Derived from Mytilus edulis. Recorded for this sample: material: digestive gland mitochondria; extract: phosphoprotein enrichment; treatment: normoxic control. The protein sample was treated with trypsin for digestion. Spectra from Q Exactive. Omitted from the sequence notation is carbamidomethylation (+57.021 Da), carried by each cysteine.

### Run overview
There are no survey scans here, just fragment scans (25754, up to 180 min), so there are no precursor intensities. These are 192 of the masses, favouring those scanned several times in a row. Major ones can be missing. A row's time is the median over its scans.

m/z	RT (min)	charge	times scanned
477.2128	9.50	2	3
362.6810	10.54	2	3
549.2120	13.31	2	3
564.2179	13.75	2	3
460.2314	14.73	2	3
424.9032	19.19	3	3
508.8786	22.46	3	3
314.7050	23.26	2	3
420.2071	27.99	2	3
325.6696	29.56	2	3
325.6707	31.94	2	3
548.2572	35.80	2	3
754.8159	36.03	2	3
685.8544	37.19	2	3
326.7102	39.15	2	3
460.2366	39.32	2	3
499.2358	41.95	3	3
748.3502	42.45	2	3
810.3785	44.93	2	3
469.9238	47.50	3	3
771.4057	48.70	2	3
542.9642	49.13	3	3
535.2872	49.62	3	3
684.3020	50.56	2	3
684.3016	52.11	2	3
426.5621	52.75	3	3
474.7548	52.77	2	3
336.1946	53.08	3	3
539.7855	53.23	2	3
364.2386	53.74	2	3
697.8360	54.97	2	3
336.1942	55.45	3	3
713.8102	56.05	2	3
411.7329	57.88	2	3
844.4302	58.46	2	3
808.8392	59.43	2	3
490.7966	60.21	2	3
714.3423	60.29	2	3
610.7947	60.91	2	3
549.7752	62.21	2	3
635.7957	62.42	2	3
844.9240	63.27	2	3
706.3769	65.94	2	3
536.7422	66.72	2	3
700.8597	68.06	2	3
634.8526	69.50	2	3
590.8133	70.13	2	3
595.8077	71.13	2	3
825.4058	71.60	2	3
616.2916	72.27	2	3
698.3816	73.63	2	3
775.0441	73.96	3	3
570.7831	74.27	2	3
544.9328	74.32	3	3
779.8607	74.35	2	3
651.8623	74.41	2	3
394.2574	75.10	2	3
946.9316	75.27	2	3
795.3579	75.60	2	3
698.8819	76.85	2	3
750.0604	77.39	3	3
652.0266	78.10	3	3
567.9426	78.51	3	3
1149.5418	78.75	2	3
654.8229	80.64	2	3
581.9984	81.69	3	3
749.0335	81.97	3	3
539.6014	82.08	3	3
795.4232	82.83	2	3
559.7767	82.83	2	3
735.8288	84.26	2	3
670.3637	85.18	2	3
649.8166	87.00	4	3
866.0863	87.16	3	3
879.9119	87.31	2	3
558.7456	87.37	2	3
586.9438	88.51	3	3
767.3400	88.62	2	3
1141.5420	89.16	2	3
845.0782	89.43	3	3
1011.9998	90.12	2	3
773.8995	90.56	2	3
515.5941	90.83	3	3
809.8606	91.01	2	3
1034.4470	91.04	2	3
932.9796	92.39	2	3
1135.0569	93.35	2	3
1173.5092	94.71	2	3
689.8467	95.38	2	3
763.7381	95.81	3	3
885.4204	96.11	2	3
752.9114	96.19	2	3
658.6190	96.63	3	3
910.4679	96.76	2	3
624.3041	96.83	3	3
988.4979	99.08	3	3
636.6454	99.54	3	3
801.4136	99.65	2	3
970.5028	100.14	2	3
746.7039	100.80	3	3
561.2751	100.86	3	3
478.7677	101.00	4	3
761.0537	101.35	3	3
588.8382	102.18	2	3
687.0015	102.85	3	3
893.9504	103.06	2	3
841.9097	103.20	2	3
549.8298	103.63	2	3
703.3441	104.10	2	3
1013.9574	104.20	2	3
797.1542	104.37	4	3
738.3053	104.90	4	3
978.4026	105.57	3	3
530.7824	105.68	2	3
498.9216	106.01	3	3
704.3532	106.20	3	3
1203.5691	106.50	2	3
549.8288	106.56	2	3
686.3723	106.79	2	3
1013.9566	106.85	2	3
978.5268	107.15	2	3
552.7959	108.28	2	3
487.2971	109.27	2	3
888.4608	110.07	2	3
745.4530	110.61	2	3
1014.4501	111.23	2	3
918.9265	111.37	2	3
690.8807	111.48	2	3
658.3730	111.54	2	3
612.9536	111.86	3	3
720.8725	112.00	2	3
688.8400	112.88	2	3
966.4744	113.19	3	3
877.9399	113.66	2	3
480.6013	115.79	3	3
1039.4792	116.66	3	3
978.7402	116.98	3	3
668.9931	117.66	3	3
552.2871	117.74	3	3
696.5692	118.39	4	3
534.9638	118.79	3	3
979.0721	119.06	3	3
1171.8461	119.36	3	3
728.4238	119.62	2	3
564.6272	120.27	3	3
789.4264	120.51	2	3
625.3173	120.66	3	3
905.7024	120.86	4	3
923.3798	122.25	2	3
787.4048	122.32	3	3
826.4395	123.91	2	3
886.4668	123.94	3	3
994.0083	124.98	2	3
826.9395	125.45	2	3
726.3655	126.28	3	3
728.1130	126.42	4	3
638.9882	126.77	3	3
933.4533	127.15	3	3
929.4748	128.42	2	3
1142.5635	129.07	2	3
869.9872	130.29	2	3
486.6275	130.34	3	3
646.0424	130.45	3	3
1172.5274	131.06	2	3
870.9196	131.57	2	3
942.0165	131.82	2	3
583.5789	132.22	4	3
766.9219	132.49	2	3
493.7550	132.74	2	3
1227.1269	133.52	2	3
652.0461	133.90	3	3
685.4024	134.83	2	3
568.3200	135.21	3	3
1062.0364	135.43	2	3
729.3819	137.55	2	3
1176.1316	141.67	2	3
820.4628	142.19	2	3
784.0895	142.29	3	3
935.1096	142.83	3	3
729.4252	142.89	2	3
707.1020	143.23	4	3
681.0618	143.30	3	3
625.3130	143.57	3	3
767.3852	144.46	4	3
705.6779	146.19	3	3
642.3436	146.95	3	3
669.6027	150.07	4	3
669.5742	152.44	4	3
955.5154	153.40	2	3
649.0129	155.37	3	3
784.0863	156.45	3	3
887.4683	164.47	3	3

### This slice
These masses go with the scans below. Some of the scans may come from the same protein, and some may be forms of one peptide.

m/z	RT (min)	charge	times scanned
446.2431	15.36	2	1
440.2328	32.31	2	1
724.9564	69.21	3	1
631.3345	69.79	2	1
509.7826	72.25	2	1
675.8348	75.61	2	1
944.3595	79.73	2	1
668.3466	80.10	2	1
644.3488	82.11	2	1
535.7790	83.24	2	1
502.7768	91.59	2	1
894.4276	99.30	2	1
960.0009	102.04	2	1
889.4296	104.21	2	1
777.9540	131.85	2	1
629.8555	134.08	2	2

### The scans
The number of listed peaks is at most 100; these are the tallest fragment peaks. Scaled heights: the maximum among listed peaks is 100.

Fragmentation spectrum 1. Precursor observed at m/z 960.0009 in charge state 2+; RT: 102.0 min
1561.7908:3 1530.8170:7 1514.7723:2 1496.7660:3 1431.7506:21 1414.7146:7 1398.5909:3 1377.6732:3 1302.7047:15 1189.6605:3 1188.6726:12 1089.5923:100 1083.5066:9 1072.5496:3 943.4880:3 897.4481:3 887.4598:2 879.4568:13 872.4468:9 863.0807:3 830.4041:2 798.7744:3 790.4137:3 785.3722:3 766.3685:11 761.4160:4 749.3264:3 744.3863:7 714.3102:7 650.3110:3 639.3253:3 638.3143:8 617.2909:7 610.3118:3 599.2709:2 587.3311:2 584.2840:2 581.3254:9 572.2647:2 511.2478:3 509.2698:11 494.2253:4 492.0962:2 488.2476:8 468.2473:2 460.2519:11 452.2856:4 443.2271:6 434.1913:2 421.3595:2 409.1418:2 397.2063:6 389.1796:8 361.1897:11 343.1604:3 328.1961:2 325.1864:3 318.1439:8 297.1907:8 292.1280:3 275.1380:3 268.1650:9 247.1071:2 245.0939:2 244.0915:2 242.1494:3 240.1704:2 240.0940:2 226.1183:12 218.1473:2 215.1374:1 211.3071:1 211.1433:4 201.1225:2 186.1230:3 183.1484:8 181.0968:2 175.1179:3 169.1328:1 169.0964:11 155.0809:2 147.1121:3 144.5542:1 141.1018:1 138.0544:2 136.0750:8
Marked peaks: none made
Matches: no reliable match

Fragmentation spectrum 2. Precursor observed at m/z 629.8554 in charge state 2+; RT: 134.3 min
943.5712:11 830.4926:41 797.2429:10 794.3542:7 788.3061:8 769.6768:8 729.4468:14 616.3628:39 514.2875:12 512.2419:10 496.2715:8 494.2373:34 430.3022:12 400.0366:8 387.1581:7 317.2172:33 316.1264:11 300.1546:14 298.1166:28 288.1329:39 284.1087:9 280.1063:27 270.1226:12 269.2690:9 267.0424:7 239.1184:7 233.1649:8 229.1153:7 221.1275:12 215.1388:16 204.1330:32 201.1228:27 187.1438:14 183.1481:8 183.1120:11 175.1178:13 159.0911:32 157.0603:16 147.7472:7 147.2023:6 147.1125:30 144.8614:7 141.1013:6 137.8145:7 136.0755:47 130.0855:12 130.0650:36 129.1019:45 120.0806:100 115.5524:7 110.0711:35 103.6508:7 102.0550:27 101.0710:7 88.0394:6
Marked peaks:
* 147.1125 = y1
* 204.1330 = y2
* 317.2172 = y3
* 430.3022 = y4
* 616.3628 = y6
* 729.4468 = y7
* 830.4926 = y8
* 943.5712 = y9
* 316.1264 = b2
* 129.1019 = y1-H2O
* 130.0855 = y1-NH3
* 298.1166 = b2-H2O
* 512.2419 = b4-H2O
* 102.0550 = a1
* 288.1329 = a2
* 300.1546 = int LGE
* 159.0911 = Imm-W
Matches: {"EWLTLGEIIGK": "99%"}
Protein: Hepatocyte growth factor receptor (MEDL_10144, A0A8S3QNN8)

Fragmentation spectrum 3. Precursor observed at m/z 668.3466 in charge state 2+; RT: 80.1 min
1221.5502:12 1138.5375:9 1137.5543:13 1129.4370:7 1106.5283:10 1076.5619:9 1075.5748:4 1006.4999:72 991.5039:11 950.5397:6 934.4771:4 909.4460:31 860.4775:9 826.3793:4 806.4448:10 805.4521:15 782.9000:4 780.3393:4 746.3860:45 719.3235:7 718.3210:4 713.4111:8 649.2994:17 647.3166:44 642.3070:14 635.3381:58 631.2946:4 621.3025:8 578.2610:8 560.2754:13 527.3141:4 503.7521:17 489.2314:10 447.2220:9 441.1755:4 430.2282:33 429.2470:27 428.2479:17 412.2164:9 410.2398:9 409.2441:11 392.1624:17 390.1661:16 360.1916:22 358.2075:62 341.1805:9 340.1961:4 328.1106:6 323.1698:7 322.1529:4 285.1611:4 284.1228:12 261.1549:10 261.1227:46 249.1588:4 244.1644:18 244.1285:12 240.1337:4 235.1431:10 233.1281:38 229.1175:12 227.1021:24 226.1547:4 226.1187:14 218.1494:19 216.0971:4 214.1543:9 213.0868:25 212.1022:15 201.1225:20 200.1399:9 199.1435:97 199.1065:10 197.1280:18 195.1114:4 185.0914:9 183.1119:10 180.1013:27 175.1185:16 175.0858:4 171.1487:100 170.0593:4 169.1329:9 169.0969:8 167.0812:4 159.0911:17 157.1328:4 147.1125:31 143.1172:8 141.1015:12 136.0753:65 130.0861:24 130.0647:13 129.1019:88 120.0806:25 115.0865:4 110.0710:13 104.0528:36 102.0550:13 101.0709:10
Marked peaks:
* 147.1125 = y1
* 261.1549 = y2
* 358.2075 = y3
* 429.2470 = y4
* 647.3166 = y6
* 746.3860 = y7
* 909.4460 = y8
* 1006.4999 = y9
* 503.7521 = y9(2+)
* 199.1435 = b2
* 129.1019 = y1-H2O
* 130.0861 = y1-NH3
* 244.1285 = y2-NH3
* 340.1961 = y3-H2O
* 341.1805 = y3-NH3
* 412.2164 = y4-NH3
* 171.1487 = a2
* 141.1015 = int AP-CO
* 169.0969 = int AP
* 212.1022 = int PN
* 233.1281 = int PY-CO
* 261.1227 = int PY
* 360.1916 = int PYV
* 392.1624 = int MPY
* 447.2220 = int PYVS
* 578.2610 = int PYVSM
* 649.2994 = int PYVSMA
* 104.0528 = Imm-M
* 136.0753 = Imm-Y
Matches: {"VVMPYVSMAPNK": "99%"}
Protein: Integrin beta (MEDL_31186, A0A8S3SKP9)

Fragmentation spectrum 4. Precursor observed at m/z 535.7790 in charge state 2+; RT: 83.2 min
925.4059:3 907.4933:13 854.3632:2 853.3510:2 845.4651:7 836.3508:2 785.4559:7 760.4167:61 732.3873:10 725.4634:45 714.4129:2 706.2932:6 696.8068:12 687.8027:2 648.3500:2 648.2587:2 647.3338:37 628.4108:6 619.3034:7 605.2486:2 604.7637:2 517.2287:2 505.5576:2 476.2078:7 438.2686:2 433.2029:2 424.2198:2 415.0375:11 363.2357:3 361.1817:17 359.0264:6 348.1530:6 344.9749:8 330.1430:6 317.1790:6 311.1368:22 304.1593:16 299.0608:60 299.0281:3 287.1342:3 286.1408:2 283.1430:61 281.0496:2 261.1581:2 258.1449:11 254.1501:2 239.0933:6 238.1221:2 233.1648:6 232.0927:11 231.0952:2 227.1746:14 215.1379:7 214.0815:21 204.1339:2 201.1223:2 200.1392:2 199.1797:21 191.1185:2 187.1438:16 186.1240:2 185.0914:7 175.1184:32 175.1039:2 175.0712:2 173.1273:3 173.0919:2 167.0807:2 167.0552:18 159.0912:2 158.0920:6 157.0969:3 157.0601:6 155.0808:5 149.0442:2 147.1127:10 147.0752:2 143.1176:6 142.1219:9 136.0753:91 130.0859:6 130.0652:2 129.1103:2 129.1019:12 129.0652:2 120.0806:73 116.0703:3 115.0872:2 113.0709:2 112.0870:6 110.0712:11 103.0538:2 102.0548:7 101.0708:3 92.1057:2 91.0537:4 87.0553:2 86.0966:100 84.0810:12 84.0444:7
Marked peaks:
* 175.1184 = y1
* 304.1593 = y2
* 433.2029 = y3
* 647.3338 = y5
* 760.4167 = y6
* 907.4933 = y7
* 311.1368 = b2
* 424.2198 = b3
* 158.0920 = y1-NH3
* 287.1342 = y2-NH3
* 517.2287 = y4-NH3
* 283.1430 = a2
* 187.1438 = int IT-CO
* 199.1797 = int LI-CO
* 215.1379 = int IT
* 227.1746 = int LI
* 231.0952 = int TE
* 233.1648 = int FL-CO
* 261.1581 = int FL
* 84.0444 = Imm-E-H2O
* 86.0966 = Imm-L/I
* 102.0548 = Imm-E
* 112.0870 = Imm-R-NH3
* 120.0806 = Imm-F
* 136.0753 = Imm-Y
Matches: {"YFLITEER": "99%"}
Protein: Hepatocyte growth factor receptor (MEDL_10144, A0A8S3QNN8)

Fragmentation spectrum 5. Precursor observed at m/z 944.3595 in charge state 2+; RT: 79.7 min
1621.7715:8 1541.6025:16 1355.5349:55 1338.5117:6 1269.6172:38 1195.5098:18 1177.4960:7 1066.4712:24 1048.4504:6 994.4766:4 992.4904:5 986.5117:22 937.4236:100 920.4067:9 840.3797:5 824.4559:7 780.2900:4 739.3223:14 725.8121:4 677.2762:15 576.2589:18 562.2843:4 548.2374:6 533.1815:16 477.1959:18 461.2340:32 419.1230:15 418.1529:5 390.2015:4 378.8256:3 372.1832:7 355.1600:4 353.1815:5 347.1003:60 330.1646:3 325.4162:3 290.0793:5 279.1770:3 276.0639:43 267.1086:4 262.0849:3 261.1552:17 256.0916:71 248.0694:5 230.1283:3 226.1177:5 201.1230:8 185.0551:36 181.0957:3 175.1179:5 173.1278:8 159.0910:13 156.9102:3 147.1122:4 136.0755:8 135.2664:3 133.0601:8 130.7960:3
Marked peaks:
* 147.1122 = y1
* 261.1552 = y2
* 390.2015 = y3
* 461.2340 = y4
* 576.2589 = y5
* 739.3223 = y6
* 840.3797 = y7
* 937.4236 = y8
* 1066.4712 = y9
* 1195.5098 = y10
* 1355.5349 = y11
* 1541.6025 = y12
* 276.0639 = b2
* 347.1003 = b3
* 533.1815 = b4
* 372.1832 = y3-H2O
* 920.4067 = y8-NH3
* 1048.4504 = y9-H2O
* 1177.4960 = y10-H2O
* 1338.5117 = y11-NH3
* 248.0694 = a2
* 262.0849 = int CE-CO
* 290.0793 = int CE
* 418.1529 = int CAW
* 419.1230 = int CEE
* 477.1959 = int PTYD
* 548.2374 = int PTYDA
* 677.2762 = int PTYDAE
* 136.0755 = Imm-Y
* 159.0910 = Imm-W
Matches: {"DCAWCEEPTYDAENK": "99%"}
Protein: Integrin beta (MEDL_31186, A0A8S3SKP9)

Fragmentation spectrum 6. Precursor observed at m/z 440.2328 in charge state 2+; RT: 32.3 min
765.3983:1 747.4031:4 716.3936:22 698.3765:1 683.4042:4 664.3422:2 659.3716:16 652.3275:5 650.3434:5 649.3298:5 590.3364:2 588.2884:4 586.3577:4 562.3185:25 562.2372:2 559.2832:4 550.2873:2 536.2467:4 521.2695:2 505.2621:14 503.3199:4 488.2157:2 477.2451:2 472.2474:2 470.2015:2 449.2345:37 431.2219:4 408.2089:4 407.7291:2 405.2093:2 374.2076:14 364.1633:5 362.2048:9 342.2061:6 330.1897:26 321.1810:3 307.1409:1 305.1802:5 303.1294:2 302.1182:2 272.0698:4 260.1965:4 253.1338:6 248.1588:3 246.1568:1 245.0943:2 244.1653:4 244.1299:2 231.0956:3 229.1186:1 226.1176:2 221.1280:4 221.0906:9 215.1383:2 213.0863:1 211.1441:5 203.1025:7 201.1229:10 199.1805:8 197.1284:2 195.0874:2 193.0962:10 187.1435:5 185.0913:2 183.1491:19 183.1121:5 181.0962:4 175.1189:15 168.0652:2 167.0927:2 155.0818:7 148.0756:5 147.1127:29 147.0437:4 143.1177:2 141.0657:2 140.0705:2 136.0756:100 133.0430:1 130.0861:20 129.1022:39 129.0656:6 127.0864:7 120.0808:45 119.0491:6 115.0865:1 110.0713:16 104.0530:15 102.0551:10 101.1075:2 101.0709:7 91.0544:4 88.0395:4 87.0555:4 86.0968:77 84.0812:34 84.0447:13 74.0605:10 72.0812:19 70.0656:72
Marked peaks:
* 147.1127 = y1
* 248.1588 = y2
* 305.1802 = y3
* 362.2048 = y4
* 449.2345 = y5
* 562.3185 = y6
* 659.3716 = y7
* 330.1897 = y7(2+)
* 716.3936 = y8
* 221.0906 = b2
* 129.1022 = y1-H2O
* 130.0861 = y1-NH3
* 321.1810 = y7-H2O(2+)
* 698.3765 = y8-H2O
* 193.0962 = a2
* 127.0864 = int GP-CO
* 155.0818 = int GP
* 183.1121 = int LS-H2O
* 183.1491 = int PL-CO
* 201.1229 = int LS
* 211.1441 = int PL
* 303.1294 = int SGGT
* 70.0656 = Imm-P
* 74.0605 = Imm-T
* 84.0812 = Imm-K-NH3
* 86.0968 = Imm-L/I
* 101.1075 = Imm-K
* 136.0756 = Imm-Y
Matches: {"YGPLSGGTK": "99%"}
Protein: Hepatocyte growth factor receptor (MEDL_10144, A0A8S3QNN8)

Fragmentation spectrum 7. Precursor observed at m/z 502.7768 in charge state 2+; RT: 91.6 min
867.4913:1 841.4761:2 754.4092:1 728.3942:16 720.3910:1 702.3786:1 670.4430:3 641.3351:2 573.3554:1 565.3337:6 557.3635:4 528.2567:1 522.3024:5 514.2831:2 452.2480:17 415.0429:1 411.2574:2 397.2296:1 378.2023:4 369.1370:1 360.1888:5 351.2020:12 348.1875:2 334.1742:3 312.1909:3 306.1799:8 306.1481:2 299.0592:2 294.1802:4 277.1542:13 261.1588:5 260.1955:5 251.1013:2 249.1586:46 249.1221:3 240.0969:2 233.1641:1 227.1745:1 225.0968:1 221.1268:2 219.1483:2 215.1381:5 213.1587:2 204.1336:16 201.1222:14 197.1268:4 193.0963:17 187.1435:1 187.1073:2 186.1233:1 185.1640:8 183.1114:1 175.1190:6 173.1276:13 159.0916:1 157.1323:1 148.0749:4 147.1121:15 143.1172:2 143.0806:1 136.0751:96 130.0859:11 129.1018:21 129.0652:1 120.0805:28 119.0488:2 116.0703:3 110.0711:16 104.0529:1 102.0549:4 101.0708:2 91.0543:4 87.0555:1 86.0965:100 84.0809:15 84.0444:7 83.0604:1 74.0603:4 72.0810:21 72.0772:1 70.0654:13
Marked peaks:
* 147.1121 = y1
* 204.1336 = y2
* 351.2020 = y3
* 452.2480 = y4
* 565.3337 = y5
* 728.3942 = y6
* 841.4761 = y7
* 277.1542 = b2
* 129.1018 = y1-H2O
* 130.0859 = y1-NH3
* 186.1233 = y2-H2O
* 187.1073 = y2-NH3
* 334.1742 = y3-NH3
* 249.1586 = a2
* 187.1435 = int IT-CO
* 197.1268 = int IT-H2O
* 215.1381 = int IT
* 221.1268 = int TF-CO
* 249.1221 = int TF
* 360.1888 = int YIT-H2O
* 378.2023 = int YIT
* 74.0603 = Imm-T
* 84.0809 = Imm-K-NH3
* 86.0965 = Imm-L/I
* 120.0805 = Imm-F
* 136.0751 = Imm-Y
Matches: {"YLYITFGK": "99%"}
Protein: Hepatocyte growth factor receptor (MEDL_10144, A0A8S3QNN8)

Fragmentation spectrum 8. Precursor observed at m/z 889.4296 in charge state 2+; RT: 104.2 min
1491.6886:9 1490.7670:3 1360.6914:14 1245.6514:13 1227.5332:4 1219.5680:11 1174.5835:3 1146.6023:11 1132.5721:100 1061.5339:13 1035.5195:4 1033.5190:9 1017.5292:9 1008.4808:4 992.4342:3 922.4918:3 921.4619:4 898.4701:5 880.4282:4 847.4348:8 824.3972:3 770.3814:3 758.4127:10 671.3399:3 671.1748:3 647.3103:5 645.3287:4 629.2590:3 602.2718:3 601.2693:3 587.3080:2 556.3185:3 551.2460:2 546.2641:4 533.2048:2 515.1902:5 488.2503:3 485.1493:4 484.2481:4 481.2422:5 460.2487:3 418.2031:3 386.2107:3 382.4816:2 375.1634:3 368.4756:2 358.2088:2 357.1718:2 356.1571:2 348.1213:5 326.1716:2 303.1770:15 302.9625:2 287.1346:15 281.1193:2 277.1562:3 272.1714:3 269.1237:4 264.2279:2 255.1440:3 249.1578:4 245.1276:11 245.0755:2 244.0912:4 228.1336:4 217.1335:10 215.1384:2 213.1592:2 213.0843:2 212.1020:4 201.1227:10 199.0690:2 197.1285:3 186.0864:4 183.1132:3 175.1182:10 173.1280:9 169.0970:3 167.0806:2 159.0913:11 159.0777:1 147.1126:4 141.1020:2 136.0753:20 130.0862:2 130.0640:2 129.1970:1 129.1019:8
Marked peaks:
* 175.1182 = y1
* 303.1770 = y3
* 418.2031 = y4
* 546.2641 = y5
* 645.3287 = y6
* 758.4127 = y7
* 1035.5195 = y9
* 1132.5721 = y10
* 1245.6514 = y11
* 1360.6914 = y12
* 186.0864 = b2
* 287.1346 = b3
* 533.2048 = b5
* 269.1237 = b3-H2O
* 515.1902 = b5-H2O
* 629.2590 = b6-NH3
* 880.4282 = prec-H2O(2+)
* 212.1020 = int PN
* 213.1592 = int LV
* 228.1336 = int VQ
* 244.0912 = int QD
* 249.1578 = int YL-CO
* 277.1562 = int YL
* 326.1716 = int DLP
* 348.1213 = int TMD
* 375.1634 = int PNY
* 488.2503 = int LPNY
* 136.0753 = Imm-Y
Matches: {"ANTMDLPNYLVQDAGR": "99%"}
Protein: peptidyl-tRNA hydrolase (MEDL_49357, A0A8S3U458)

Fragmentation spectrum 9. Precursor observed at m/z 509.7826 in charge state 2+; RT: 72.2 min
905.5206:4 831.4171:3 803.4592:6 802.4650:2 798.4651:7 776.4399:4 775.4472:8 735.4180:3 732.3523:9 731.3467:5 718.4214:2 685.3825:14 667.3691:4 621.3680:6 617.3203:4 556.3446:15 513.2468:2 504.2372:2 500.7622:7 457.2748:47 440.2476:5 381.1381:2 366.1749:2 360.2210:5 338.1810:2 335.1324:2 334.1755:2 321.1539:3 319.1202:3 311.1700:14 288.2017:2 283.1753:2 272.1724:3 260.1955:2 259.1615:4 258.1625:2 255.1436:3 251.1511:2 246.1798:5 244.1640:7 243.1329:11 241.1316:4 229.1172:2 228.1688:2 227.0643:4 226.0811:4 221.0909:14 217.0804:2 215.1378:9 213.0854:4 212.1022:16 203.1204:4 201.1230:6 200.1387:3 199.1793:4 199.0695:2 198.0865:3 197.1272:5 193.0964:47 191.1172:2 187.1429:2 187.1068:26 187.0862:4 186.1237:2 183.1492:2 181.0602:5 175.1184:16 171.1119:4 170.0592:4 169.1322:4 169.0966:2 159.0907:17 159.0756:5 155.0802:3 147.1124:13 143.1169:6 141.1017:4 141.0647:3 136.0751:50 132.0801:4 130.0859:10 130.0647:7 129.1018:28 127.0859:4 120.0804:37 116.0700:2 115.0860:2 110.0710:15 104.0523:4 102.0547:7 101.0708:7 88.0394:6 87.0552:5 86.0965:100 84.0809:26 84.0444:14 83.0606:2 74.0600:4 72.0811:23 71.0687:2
Marked peaks:
* 147.1124 = y1
* 246.1798 = y2
* 360.2210 = y3
* 457.2748 = y4
* 556.3446 = y5
* 685.3825 = y6
* 798.4651 = y7
* 221.0909 = b2
* 334.1755 = b3
* 129.1018 = y1-H2O
* 130.0859 = y1-NH3
* 228.1688 = y2-H2O
* 440.2476 = y4-NH3
* 667.3691 = y6-H2O
* 193.0964 = a2
* 169.1322 = int VP-CO
* 197.1272 = int VP
* 201.1230 = int EV-CO
* 212.1022 = int PN
* 215.1378 = int LE-CO
* 229.1172 = int EV
* 243.1329 = int LE
* 311.1700 = int VPN
* 72.0811 = Imm-V
* 84.0444 = Imm-E-H2O
* 84.0809 = Imm-K-NH3
* 86.0965 = Imm-L/I
* 87.0552 = Imm-N
* 102.0547 = Imm-E
* 136.0751 = Imm-Y
Matches: {"GYLEVPNVK": "99%"}
Protein: Hepatocyte growth factor receptor (MEDL_10144, A0A8S3QNN8)

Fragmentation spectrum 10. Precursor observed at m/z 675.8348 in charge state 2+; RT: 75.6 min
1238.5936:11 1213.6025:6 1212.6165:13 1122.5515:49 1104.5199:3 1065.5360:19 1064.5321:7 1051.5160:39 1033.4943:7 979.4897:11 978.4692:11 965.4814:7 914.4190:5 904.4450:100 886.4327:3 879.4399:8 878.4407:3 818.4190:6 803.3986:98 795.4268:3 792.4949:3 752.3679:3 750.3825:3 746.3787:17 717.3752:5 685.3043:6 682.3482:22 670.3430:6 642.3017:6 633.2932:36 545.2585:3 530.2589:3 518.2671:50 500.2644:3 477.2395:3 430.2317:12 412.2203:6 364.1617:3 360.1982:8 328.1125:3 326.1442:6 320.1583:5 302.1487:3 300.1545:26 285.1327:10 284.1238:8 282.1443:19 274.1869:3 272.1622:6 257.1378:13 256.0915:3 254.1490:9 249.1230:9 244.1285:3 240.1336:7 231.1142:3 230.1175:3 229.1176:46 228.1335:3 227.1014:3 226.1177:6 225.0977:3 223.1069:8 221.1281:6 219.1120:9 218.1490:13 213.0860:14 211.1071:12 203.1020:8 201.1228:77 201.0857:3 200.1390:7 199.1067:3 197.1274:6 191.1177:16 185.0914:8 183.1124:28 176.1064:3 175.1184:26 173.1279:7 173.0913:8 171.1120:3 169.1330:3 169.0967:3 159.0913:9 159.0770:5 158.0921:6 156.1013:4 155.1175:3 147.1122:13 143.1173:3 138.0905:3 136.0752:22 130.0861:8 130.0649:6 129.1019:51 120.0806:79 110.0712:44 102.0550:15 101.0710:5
Marked peaks:
* 175.1184 = y1
* 360.1982 = y3
* 518.2671 = y5
* 633.2932 = y6
* 746.3787 = y7
* 803.3986 = y8
* 904.4450 = y9
* 1051.5160 = y10
* 1122.5515 = y11
* 229.1176 = b2
* 300.1545 = b3
* 158.0921 = y1-NH3
* 886.4327 = y9-H2O
* 1033.4943 = y10-H2O
* 211.1071 = b2-H2O
* 282.1443 = b3-H2O
* 530.2589 = b5-H2O
* 102.0550 = a1
* 201.1228 = a2
* 272.1622 = a3
* 143.1173 = int VA-CO
* 159.0770 = int TG
* 171.1120 = int VA
* 191.1177 = int AF-CO
* 219.1120 = int AF
* 221.1281 = int FT-CO
* 231.1142 = int FT-H2O
* 249.1230 = int FT
* 302.1487 = int AFT-H2O
* 320.1583 = int AFT
* 101.0710 = Imm-Q
* 120.0806 = Imm-F
Matches: {"EVAFTGLDSAGQR": "99%"}
Protein: Hepatocyte growth factor receptor (MEDL_10144, A0A8S3QNN8)

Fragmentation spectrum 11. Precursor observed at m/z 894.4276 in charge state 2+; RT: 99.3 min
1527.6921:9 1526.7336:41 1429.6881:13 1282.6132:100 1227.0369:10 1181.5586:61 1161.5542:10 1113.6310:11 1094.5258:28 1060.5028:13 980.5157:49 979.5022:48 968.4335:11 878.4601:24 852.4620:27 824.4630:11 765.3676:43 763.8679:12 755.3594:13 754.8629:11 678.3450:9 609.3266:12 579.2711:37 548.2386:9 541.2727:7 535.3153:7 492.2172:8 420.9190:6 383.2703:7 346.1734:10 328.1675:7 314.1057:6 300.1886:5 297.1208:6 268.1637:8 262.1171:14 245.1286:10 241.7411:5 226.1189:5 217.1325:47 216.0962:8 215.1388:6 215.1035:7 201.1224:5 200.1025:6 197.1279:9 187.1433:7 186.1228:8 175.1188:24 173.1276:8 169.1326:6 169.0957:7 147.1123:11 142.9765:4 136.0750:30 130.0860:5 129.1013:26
Marked peaks:
* 175.1188 = y1
* 579.2711 = y5
* 678.3450 = y6
* 765.3676 = y7
* 878.4601 = y8
* 979.5022 = y9
* 1094.5258 = y10
* 1181.5586 = y11
* 1282.6132 = y12
* 1429.6881 = y13
* 1526.7336 = y14
* 763.8679 = y14(2+)
* 262.1171 = b2
* 754.8629 = y14-H2O(2+)
* 755.3594 = y14-NH3(2+)
* 173.1276 = int LS-CO
* 187.1433 = int TL-CO
* 197.1279 = int TL-H2O
* 201.1224 = int LS
* 215.1388 = int TL
* 217.1325 = int PF-CO
* 245.1286 = int PF
* 300.1886 = int LSV
* 328.1675 = int PFT-H2O
* 346.1734 = int PFT
Matches: {"FNPFTSDTLSVSSTER": "99%"}
Protein: GULP1 (MEDL_40030, A0A8S3T6E8)

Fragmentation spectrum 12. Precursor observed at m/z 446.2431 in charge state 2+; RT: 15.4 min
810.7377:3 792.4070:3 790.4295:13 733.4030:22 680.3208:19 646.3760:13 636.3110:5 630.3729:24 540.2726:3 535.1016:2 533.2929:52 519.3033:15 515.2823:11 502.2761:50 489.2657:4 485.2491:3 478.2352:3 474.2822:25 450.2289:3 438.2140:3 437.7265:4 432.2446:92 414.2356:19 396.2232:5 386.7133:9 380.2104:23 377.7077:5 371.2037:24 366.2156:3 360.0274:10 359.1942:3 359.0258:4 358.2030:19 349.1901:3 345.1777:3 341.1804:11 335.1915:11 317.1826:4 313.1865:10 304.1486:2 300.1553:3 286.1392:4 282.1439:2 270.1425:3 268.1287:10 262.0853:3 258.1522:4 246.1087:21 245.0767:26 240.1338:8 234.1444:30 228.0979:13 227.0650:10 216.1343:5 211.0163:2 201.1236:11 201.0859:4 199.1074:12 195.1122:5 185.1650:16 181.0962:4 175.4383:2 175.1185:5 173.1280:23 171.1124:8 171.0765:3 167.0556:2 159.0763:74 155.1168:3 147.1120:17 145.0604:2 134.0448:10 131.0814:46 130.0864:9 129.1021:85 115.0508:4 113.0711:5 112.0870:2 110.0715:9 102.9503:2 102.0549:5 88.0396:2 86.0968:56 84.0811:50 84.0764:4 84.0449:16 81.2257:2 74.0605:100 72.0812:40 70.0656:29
Marked peaks:
* 147.1120 = y1
* 234.1444 = y2
* 335.1915 = y3
* 432.2446 = y4
* 533.2929 = y5
* 646.3760 = y6
* 733.4030 = y7
* 790.4295 = y8
* 159.0763 = b2
* 246.1087 = b3
* 359.1942 = b4
* 129.1021 = y1-H2O
* 130.0864 = y1-NH3
* 216.1343 = y2-H2O
* 317.1826 = y3-H2O
* 414.2356 = y4-H2O
* 515.2823 = y5-H2O
* 358.2030 = y7-H2O(2+)
* 386.7133 = y8-H2O(2+)
* 228.0979 = b3-H2O
* 341.1804 = b4-H2O
* 74.0605 = a1
* 131.0814 = a2
* 437.7265 = prec-NH3(2+)
* 145.0604 = int GS
* 171.1124 = int TP-CO
* 173.1280 = int SL-CO
* 181.0962 = int TP-H2O
* 199.1074 = int TP
* 201.1236 = int SL
* 268.1287 = int PTS-H2O
* 282.1439 = int TPT-H2O
* 286.1392 = int PTS
* 300.1553 = int TPT
* 70.0656 = Imm-P
* 84.0811 = Imm-K-NH3
* 86.0968 = Imm-L/I
Matches: {"TGSLTPTSK": "99%"}
Protein: Integrin beta (MEDL_31186, A0A8S3SKP9)

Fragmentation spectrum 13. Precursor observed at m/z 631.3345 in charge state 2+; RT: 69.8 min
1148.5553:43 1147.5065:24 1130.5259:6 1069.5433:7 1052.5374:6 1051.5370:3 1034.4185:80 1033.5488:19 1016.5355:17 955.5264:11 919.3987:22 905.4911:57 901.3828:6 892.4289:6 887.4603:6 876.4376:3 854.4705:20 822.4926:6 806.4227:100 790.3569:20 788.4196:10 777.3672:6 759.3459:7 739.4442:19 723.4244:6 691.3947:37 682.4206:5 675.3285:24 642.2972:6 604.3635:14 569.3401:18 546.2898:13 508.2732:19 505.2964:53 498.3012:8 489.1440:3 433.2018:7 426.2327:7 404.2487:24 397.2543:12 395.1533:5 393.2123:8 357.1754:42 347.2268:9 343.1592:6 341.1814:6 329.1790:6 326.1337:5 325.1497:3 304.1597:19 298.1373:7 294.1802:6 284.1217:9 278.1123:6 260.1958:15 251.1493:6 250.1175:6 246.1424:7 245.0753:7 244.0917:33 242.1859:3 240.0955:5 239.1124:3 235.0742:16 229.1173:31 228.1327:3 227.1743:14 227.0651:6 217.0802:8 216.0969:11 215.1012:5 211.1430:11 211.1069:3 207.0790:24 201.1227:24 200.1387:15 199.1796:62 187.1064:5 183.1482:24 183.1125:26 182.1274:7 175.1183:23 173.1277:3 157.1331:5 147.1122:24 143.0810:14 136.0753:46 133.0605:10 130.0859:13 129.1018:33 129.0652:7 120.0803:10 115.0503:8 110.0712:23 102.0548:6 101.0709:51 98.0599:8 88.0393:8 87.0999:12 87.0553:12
Marked peaks:
* 147.1122 = y1
* 260.1958 = y2
* 347.2268 = y3
* 404.2487 = y4
* 505.2964 = y5
* 604.3635 = y6
* 691.3947 = y7
* 806.4227 = y8
* 905.4911 = y9
* 1033.5488 = y10
* 229.1173 = b2
* 357.1754 = b3
* 129.1018 = y1-H2O
* 130.0859 = y1-NH3
* 242.1859 = y2-H2O
* 508.2732 = y10-H2O(2+)
* 211.1069 = b2-H2O
* 201.1227 = a2
* 329.1790 = a3
* 343.1592 = int DQV
* 88.0393 = Imm-D
* 101.0709 = Imm-Q
Matches: {"IDQVDSVTGSLK": "99%"}
Protein: peptidyl-tRNA hydrolase (MEDL_49357, A0A8S3U458)

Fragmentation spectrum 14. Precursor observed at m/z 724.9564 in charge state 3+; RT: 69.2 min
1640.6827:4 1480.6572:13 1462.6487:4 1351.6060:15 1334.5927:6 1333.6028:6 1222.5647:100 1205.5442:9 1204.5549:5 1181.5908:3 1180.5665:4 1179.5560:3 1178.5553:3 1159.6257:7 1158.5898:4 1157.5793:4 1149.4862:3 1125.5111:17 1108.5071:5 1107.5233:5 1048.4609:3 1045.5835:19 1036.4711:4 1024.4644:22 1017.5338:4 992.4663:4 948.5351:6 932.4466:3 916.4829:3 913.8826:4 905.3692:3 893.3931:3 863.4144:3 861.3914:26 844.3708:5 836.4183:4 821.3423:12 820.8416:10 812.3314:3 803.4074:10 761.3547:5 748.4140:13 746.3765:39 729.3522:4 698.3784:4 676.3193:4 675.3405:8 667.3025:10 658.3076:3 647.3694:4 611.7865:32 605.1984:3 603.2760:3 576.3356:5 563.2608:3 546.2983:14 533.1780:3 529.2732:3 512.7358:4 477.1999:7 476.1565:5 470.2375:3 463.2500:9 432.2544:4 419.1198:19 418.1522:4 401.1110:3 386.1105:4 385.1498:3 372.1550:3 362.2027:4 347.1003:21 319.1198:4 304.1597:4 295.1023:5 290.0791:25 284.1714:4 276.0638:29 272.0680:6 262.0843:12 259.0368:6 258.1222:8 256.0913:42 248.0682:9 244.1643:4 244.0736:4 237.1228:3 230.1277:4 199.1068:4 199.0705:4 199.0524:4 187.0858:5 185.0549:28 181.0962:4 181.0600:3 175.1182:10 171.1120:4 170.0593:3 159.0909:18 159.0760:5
Against scan 5, this peptide measures about 285.14 Da heavier. Recurring here: scan 5's b2, b3 and b4. Moved by the same mass: scan 5's y1 to 432.2544 (y3 here), y2 to 546.2983 (y4 here), y3 to 675.3405 (y5 here), y4 to 746.3765 (y6 here), y6 to 1024.4644 (y8 here).
Marked peaks:
* 175.1182 = y1
* 304.1597 = y2
* 432.2544 = y3
* 546.2983 = y4
* 675.3405 = y5
* 746.3765 = y6
* 1024.4644 = y8
* 512.7358 = y8(2+)
* 1125.5111 = y9
* 563.2608 = y9(2+)
* 1222.5647 = y10
* 611.7865 = y10(2+)
* 1351.6060 = y11
* 1480.6572 = y12
* 1640.6827 = y13
* 820.8416 = y13(2+)
* 913.8826 = y14(2+)
* 276.0638 = b2
* 347.1003 = b3
* 533.1780 = b4
* 529.2732 = y4-NH3
* 658.3076 = y5-NH3
* 729.3522 = y6-NH3
* 844.3708 = y7-NH3
* 1204.5549 = y10-H2O
* 1205.5442 = y10-NH3
* 603.2760 = y10-NH3(2+)
* 1333.6028 = y11-H2O
* 667.3025 = y11-H2O(2+)
* 1462.6487 = y12-H2O
* 812.3314 = y13-NH3(2+)
* 905.3692 = y14-NH3(2+)
* 248.0682 = a2
* 171.1120 = int PT-CO
* 181.0962 = int PT-H2O
* 199.1068 = int PT
* 230.1277 = int AW-CO
* 258.1222 = int AW
* 401.1110 = int CEE-H2O
* 418.1522 = int CAW
* 419.1198 = int CEE
* 476.1565 = int WCE
* 605.1984 = int WCEE
* 159.0909 = Imm-W
* 821.3423 = y13(2+) iso1
Matches: {"DCAWCEEPTYDAENKER": "99%"}
Protein: Integrin beta (MEDL_31186, A0A8S3SKP9)
Another precursor seems to contribute: ECNPSLTAITGGTK/2 at m/z 724.86, with b2 290.0791, y4 362.2027, y5 463.2500, y6 576.3356, y7 647.3694, y8 748.4140, y10 948.5351, y11 1045.5835, y12 1159.6257

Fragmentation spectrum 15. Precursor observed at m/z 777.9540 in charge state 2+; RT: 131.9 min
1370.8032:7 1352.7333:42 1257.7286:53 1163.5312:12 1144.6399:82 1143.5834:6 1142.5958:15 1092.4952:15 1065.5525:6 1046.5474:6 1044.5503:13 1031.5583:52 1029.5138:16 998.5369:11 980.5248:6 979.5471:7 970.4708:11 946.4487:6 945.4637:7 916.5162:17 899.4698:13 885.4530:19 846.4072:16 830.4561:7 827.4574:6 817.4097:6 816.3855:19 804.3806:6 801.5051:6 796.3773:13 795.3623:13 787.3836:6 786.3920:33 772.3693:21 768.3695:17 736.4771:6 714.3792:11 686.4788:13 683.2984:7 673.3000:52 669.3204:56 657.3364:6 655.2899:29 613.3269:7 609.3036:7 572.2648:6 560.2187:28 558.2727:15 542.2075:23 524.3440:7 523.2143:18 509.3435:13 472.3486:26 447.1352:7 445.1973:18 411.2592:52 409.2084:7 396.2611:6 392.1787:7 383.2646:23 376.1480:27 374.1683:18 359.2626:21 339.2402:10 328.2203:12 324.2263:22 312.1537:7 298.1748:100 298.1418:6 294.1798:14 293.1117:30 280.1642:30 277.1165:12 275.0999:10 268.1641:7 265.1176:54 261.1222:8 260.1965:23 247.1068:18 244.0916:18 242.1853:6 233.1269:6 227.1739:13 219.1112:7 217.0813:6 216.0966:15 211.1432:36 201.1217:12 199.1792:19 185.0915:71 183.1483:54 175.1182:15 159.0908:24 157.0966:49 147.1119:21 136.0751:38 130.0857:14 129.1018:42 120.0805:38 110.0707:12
Marked peaks:
* 147.1119 = y1
* 260.1965 = y2
* 359.2626 = y3
* 472.3486 = y4
* 686.4788 = y6
* 801.5051 = y7
* 1031.5583 = y9
* 1144.6399 = y10
* 1257.7286 = y11
* 1370.8032 = y12
* 185.0915 = b2
* 298.1748 = b3
* 411.2592 = b4
* 524.3440 = b5
* 970.4708 = b9
* 129.1018 = y1-H2O
* 130.0857 = y1-NH3
* 242.1853 = y2-H2O
* 280.1642 = b3-H2O
* 1065.5525 = b10-H2O
* 157.0966 = a2
* 383.2646 = a4
* 324.2263 = int PIL
* 328.2203 = int TLL
* 447.1352 = int DDDT
Matches: {"SPILLDDDTLLVLK": "99%"}
Protein: Hepatocyte growth factor receptor (MEDL_10144, A0A8S3QNN8)

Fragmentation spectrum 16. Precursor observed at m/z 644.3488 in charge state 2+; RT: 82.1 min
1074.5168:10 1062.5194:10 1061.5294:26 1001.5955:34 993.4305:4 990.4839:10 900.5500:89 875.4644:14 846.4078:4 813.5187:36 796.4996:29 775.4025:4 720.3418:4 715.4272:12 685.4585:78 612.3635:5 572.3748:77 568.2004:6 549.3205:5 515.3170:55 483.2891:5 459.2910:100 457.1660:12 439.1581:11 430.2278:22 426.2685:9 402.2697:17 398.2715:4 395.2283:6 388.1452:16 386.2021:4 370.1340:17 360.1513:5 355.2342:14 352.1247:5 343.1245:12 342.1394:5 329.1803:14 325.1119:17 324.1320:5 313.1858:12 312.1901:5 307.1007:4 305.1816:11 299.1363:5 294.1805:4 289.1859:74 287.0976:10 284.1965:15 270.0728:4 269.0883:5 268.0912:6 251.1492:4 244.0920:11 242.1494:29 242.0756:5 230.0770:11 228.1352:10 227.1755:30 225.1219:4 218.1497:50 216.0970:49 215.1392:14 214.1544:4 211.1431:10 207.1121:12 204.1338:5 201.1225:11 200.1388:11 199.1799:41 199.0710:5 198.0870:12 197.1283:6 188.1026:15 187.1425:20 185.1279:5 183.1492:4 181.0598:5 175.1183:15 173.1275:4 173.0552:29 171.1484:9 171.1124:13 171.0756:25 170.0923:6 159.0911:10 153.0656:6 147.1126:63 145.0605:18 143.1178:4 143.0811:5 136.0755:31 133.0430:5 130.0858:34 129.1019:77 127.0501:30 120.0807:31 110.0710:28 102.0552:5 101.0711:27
Marked peaks:
* 147.1126 = y1
* 218.1497 = y2
* 289.1859 = y3
* 402.2697 = y4
* 459.2910 = y5
* 572.3748 = y6
* 685.4585 = y7
* 813.5187 = y8
* 900.5500 = y9
* 1001.5955 = y10
* 173.0552 = b2
* 287.0976 = b3
* 388.1452 = b4
* 129.1019 = y1-H2O
* 130.0858 = y1-NH3
* 200.1388 = y2-H2O
* 201.1225 = y2-NH3
* 549.3205 = y11-H2O(2+)
* 269.0883 = b3-H2O
* 270.0728 = b3-NH3
* 370.1340 = b4-H2O
* 457.1660 = b5-H2O
* 145.0605 = a2
* 360.1513 = a4
* 143.0811 = int AA
* 143.1178 = int LG-CO
* 171.1124 = int LG
* 185.1279 = int LA
* 188.1026 = int NT-CO
* 198.0870 = int NT-H2O
* 199.1799 = int LL-CO
* 214.1544 = int QL-CO
* 216.0970 = int NT
* 227.1755 = int LL
* 230.0770 = int DN
* 242.1494 = int QL
* 284.1965 = int LLG
* 313.1858 = int GLAA
* 329.1803 = int SQL
* 355.2342 = int QLL
* 430.2278 = int TSQL
* 101.0711 = Imm-Q
Matches: {"GDNTSQLLGLAAK": "99%"}
Protein: peptidyl-tRNA hydrolase (MEDL_49357, A0A8S3U458)

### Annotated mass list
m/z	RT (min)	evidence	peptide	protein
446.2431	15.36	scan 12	TGSLTPTSK	Integrin beta (A0A8S3SKP9)
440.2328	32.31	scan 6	YGPLSGGTK	Hepatocyte growth factor receptor (A0A8S3QNN8)
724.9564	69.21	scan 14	DCAWCEEPTYDAENKER	Integrin beta (A0A8S3SKP9)
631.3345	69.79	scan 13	IDQVDSVTGSLK	peptidyl-tRNA hydrolase (A0A8S3U458)
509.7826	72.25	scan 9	GYLEVPNVK	Hepatocyte growth factor receptor (A0A8S3QNN8)
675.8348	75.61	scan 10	EVAFTGLDSAGQR	Hepatocyte growth factor receptor (A0A8S3QNN8)
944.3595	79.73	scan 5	DCAWCEEPTYDAENK	Integrin beta (A0A8S3SKP9)
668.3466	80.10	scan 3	VVMPYVSMAPNK	Integrin beta (A0A8S3SKP9)
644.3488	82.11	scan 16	GDNTSQLLGLAAK	peptidyl-tRNA hydrolase (A0A8S3U458)
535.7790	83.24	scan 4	YFLITEER	Hepatocyte growth factor receptor (A0A8S3QNN8)
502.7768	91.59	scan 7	YLYITFGK	Hepatocyte growth factor receptor (A0A8S3QNN8)
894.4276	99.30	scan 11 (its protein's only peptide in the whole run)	FNPFTSDTLSVSSTER	GULP1 (A0A8S3T6E8) (rests on one peptide)
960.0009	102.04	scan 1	unassigned	-
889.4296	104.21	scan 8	ANTMDLPNYLVQDAGR	peptidyl-tRNA hydrolase (A0A8S3U458)
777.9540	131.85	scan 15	SPILLDDDTLLVLK	Hepatocyte growth factor receptor (A0A8S3QNN8)
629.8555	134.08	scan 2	EWLTLGEIIGK	Hepatocyte growth factor receptor (A0A8S3QNN8)

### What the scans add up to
- Scans 2, 4, 6, 7, 9, 10 and 15: 7 peptides of Hepatocyte growth factor receptor (MEDL_10144, A0A8S3QNN8). These scans cover residues 316-323, 692-700, 911-918, 1047-1059, 1087-1100, 1109-1119 and 1128-1136 of its 1426 residues.
- Scans 3, 5, 12 and 14: 4 peptides of Integrin beta (MEDL_31186, A0A8S3SKP9). These scans cover residues 51-59, 77-93 and 212-223 of its 232 residues.
- Scans 8, 13 and 16: 3 peptides of peptidyl-tRNA hydrolase (MEDL_49357, A0A8S3U458). These scans cover residues 181-209 and 226-237 of its 239 residues.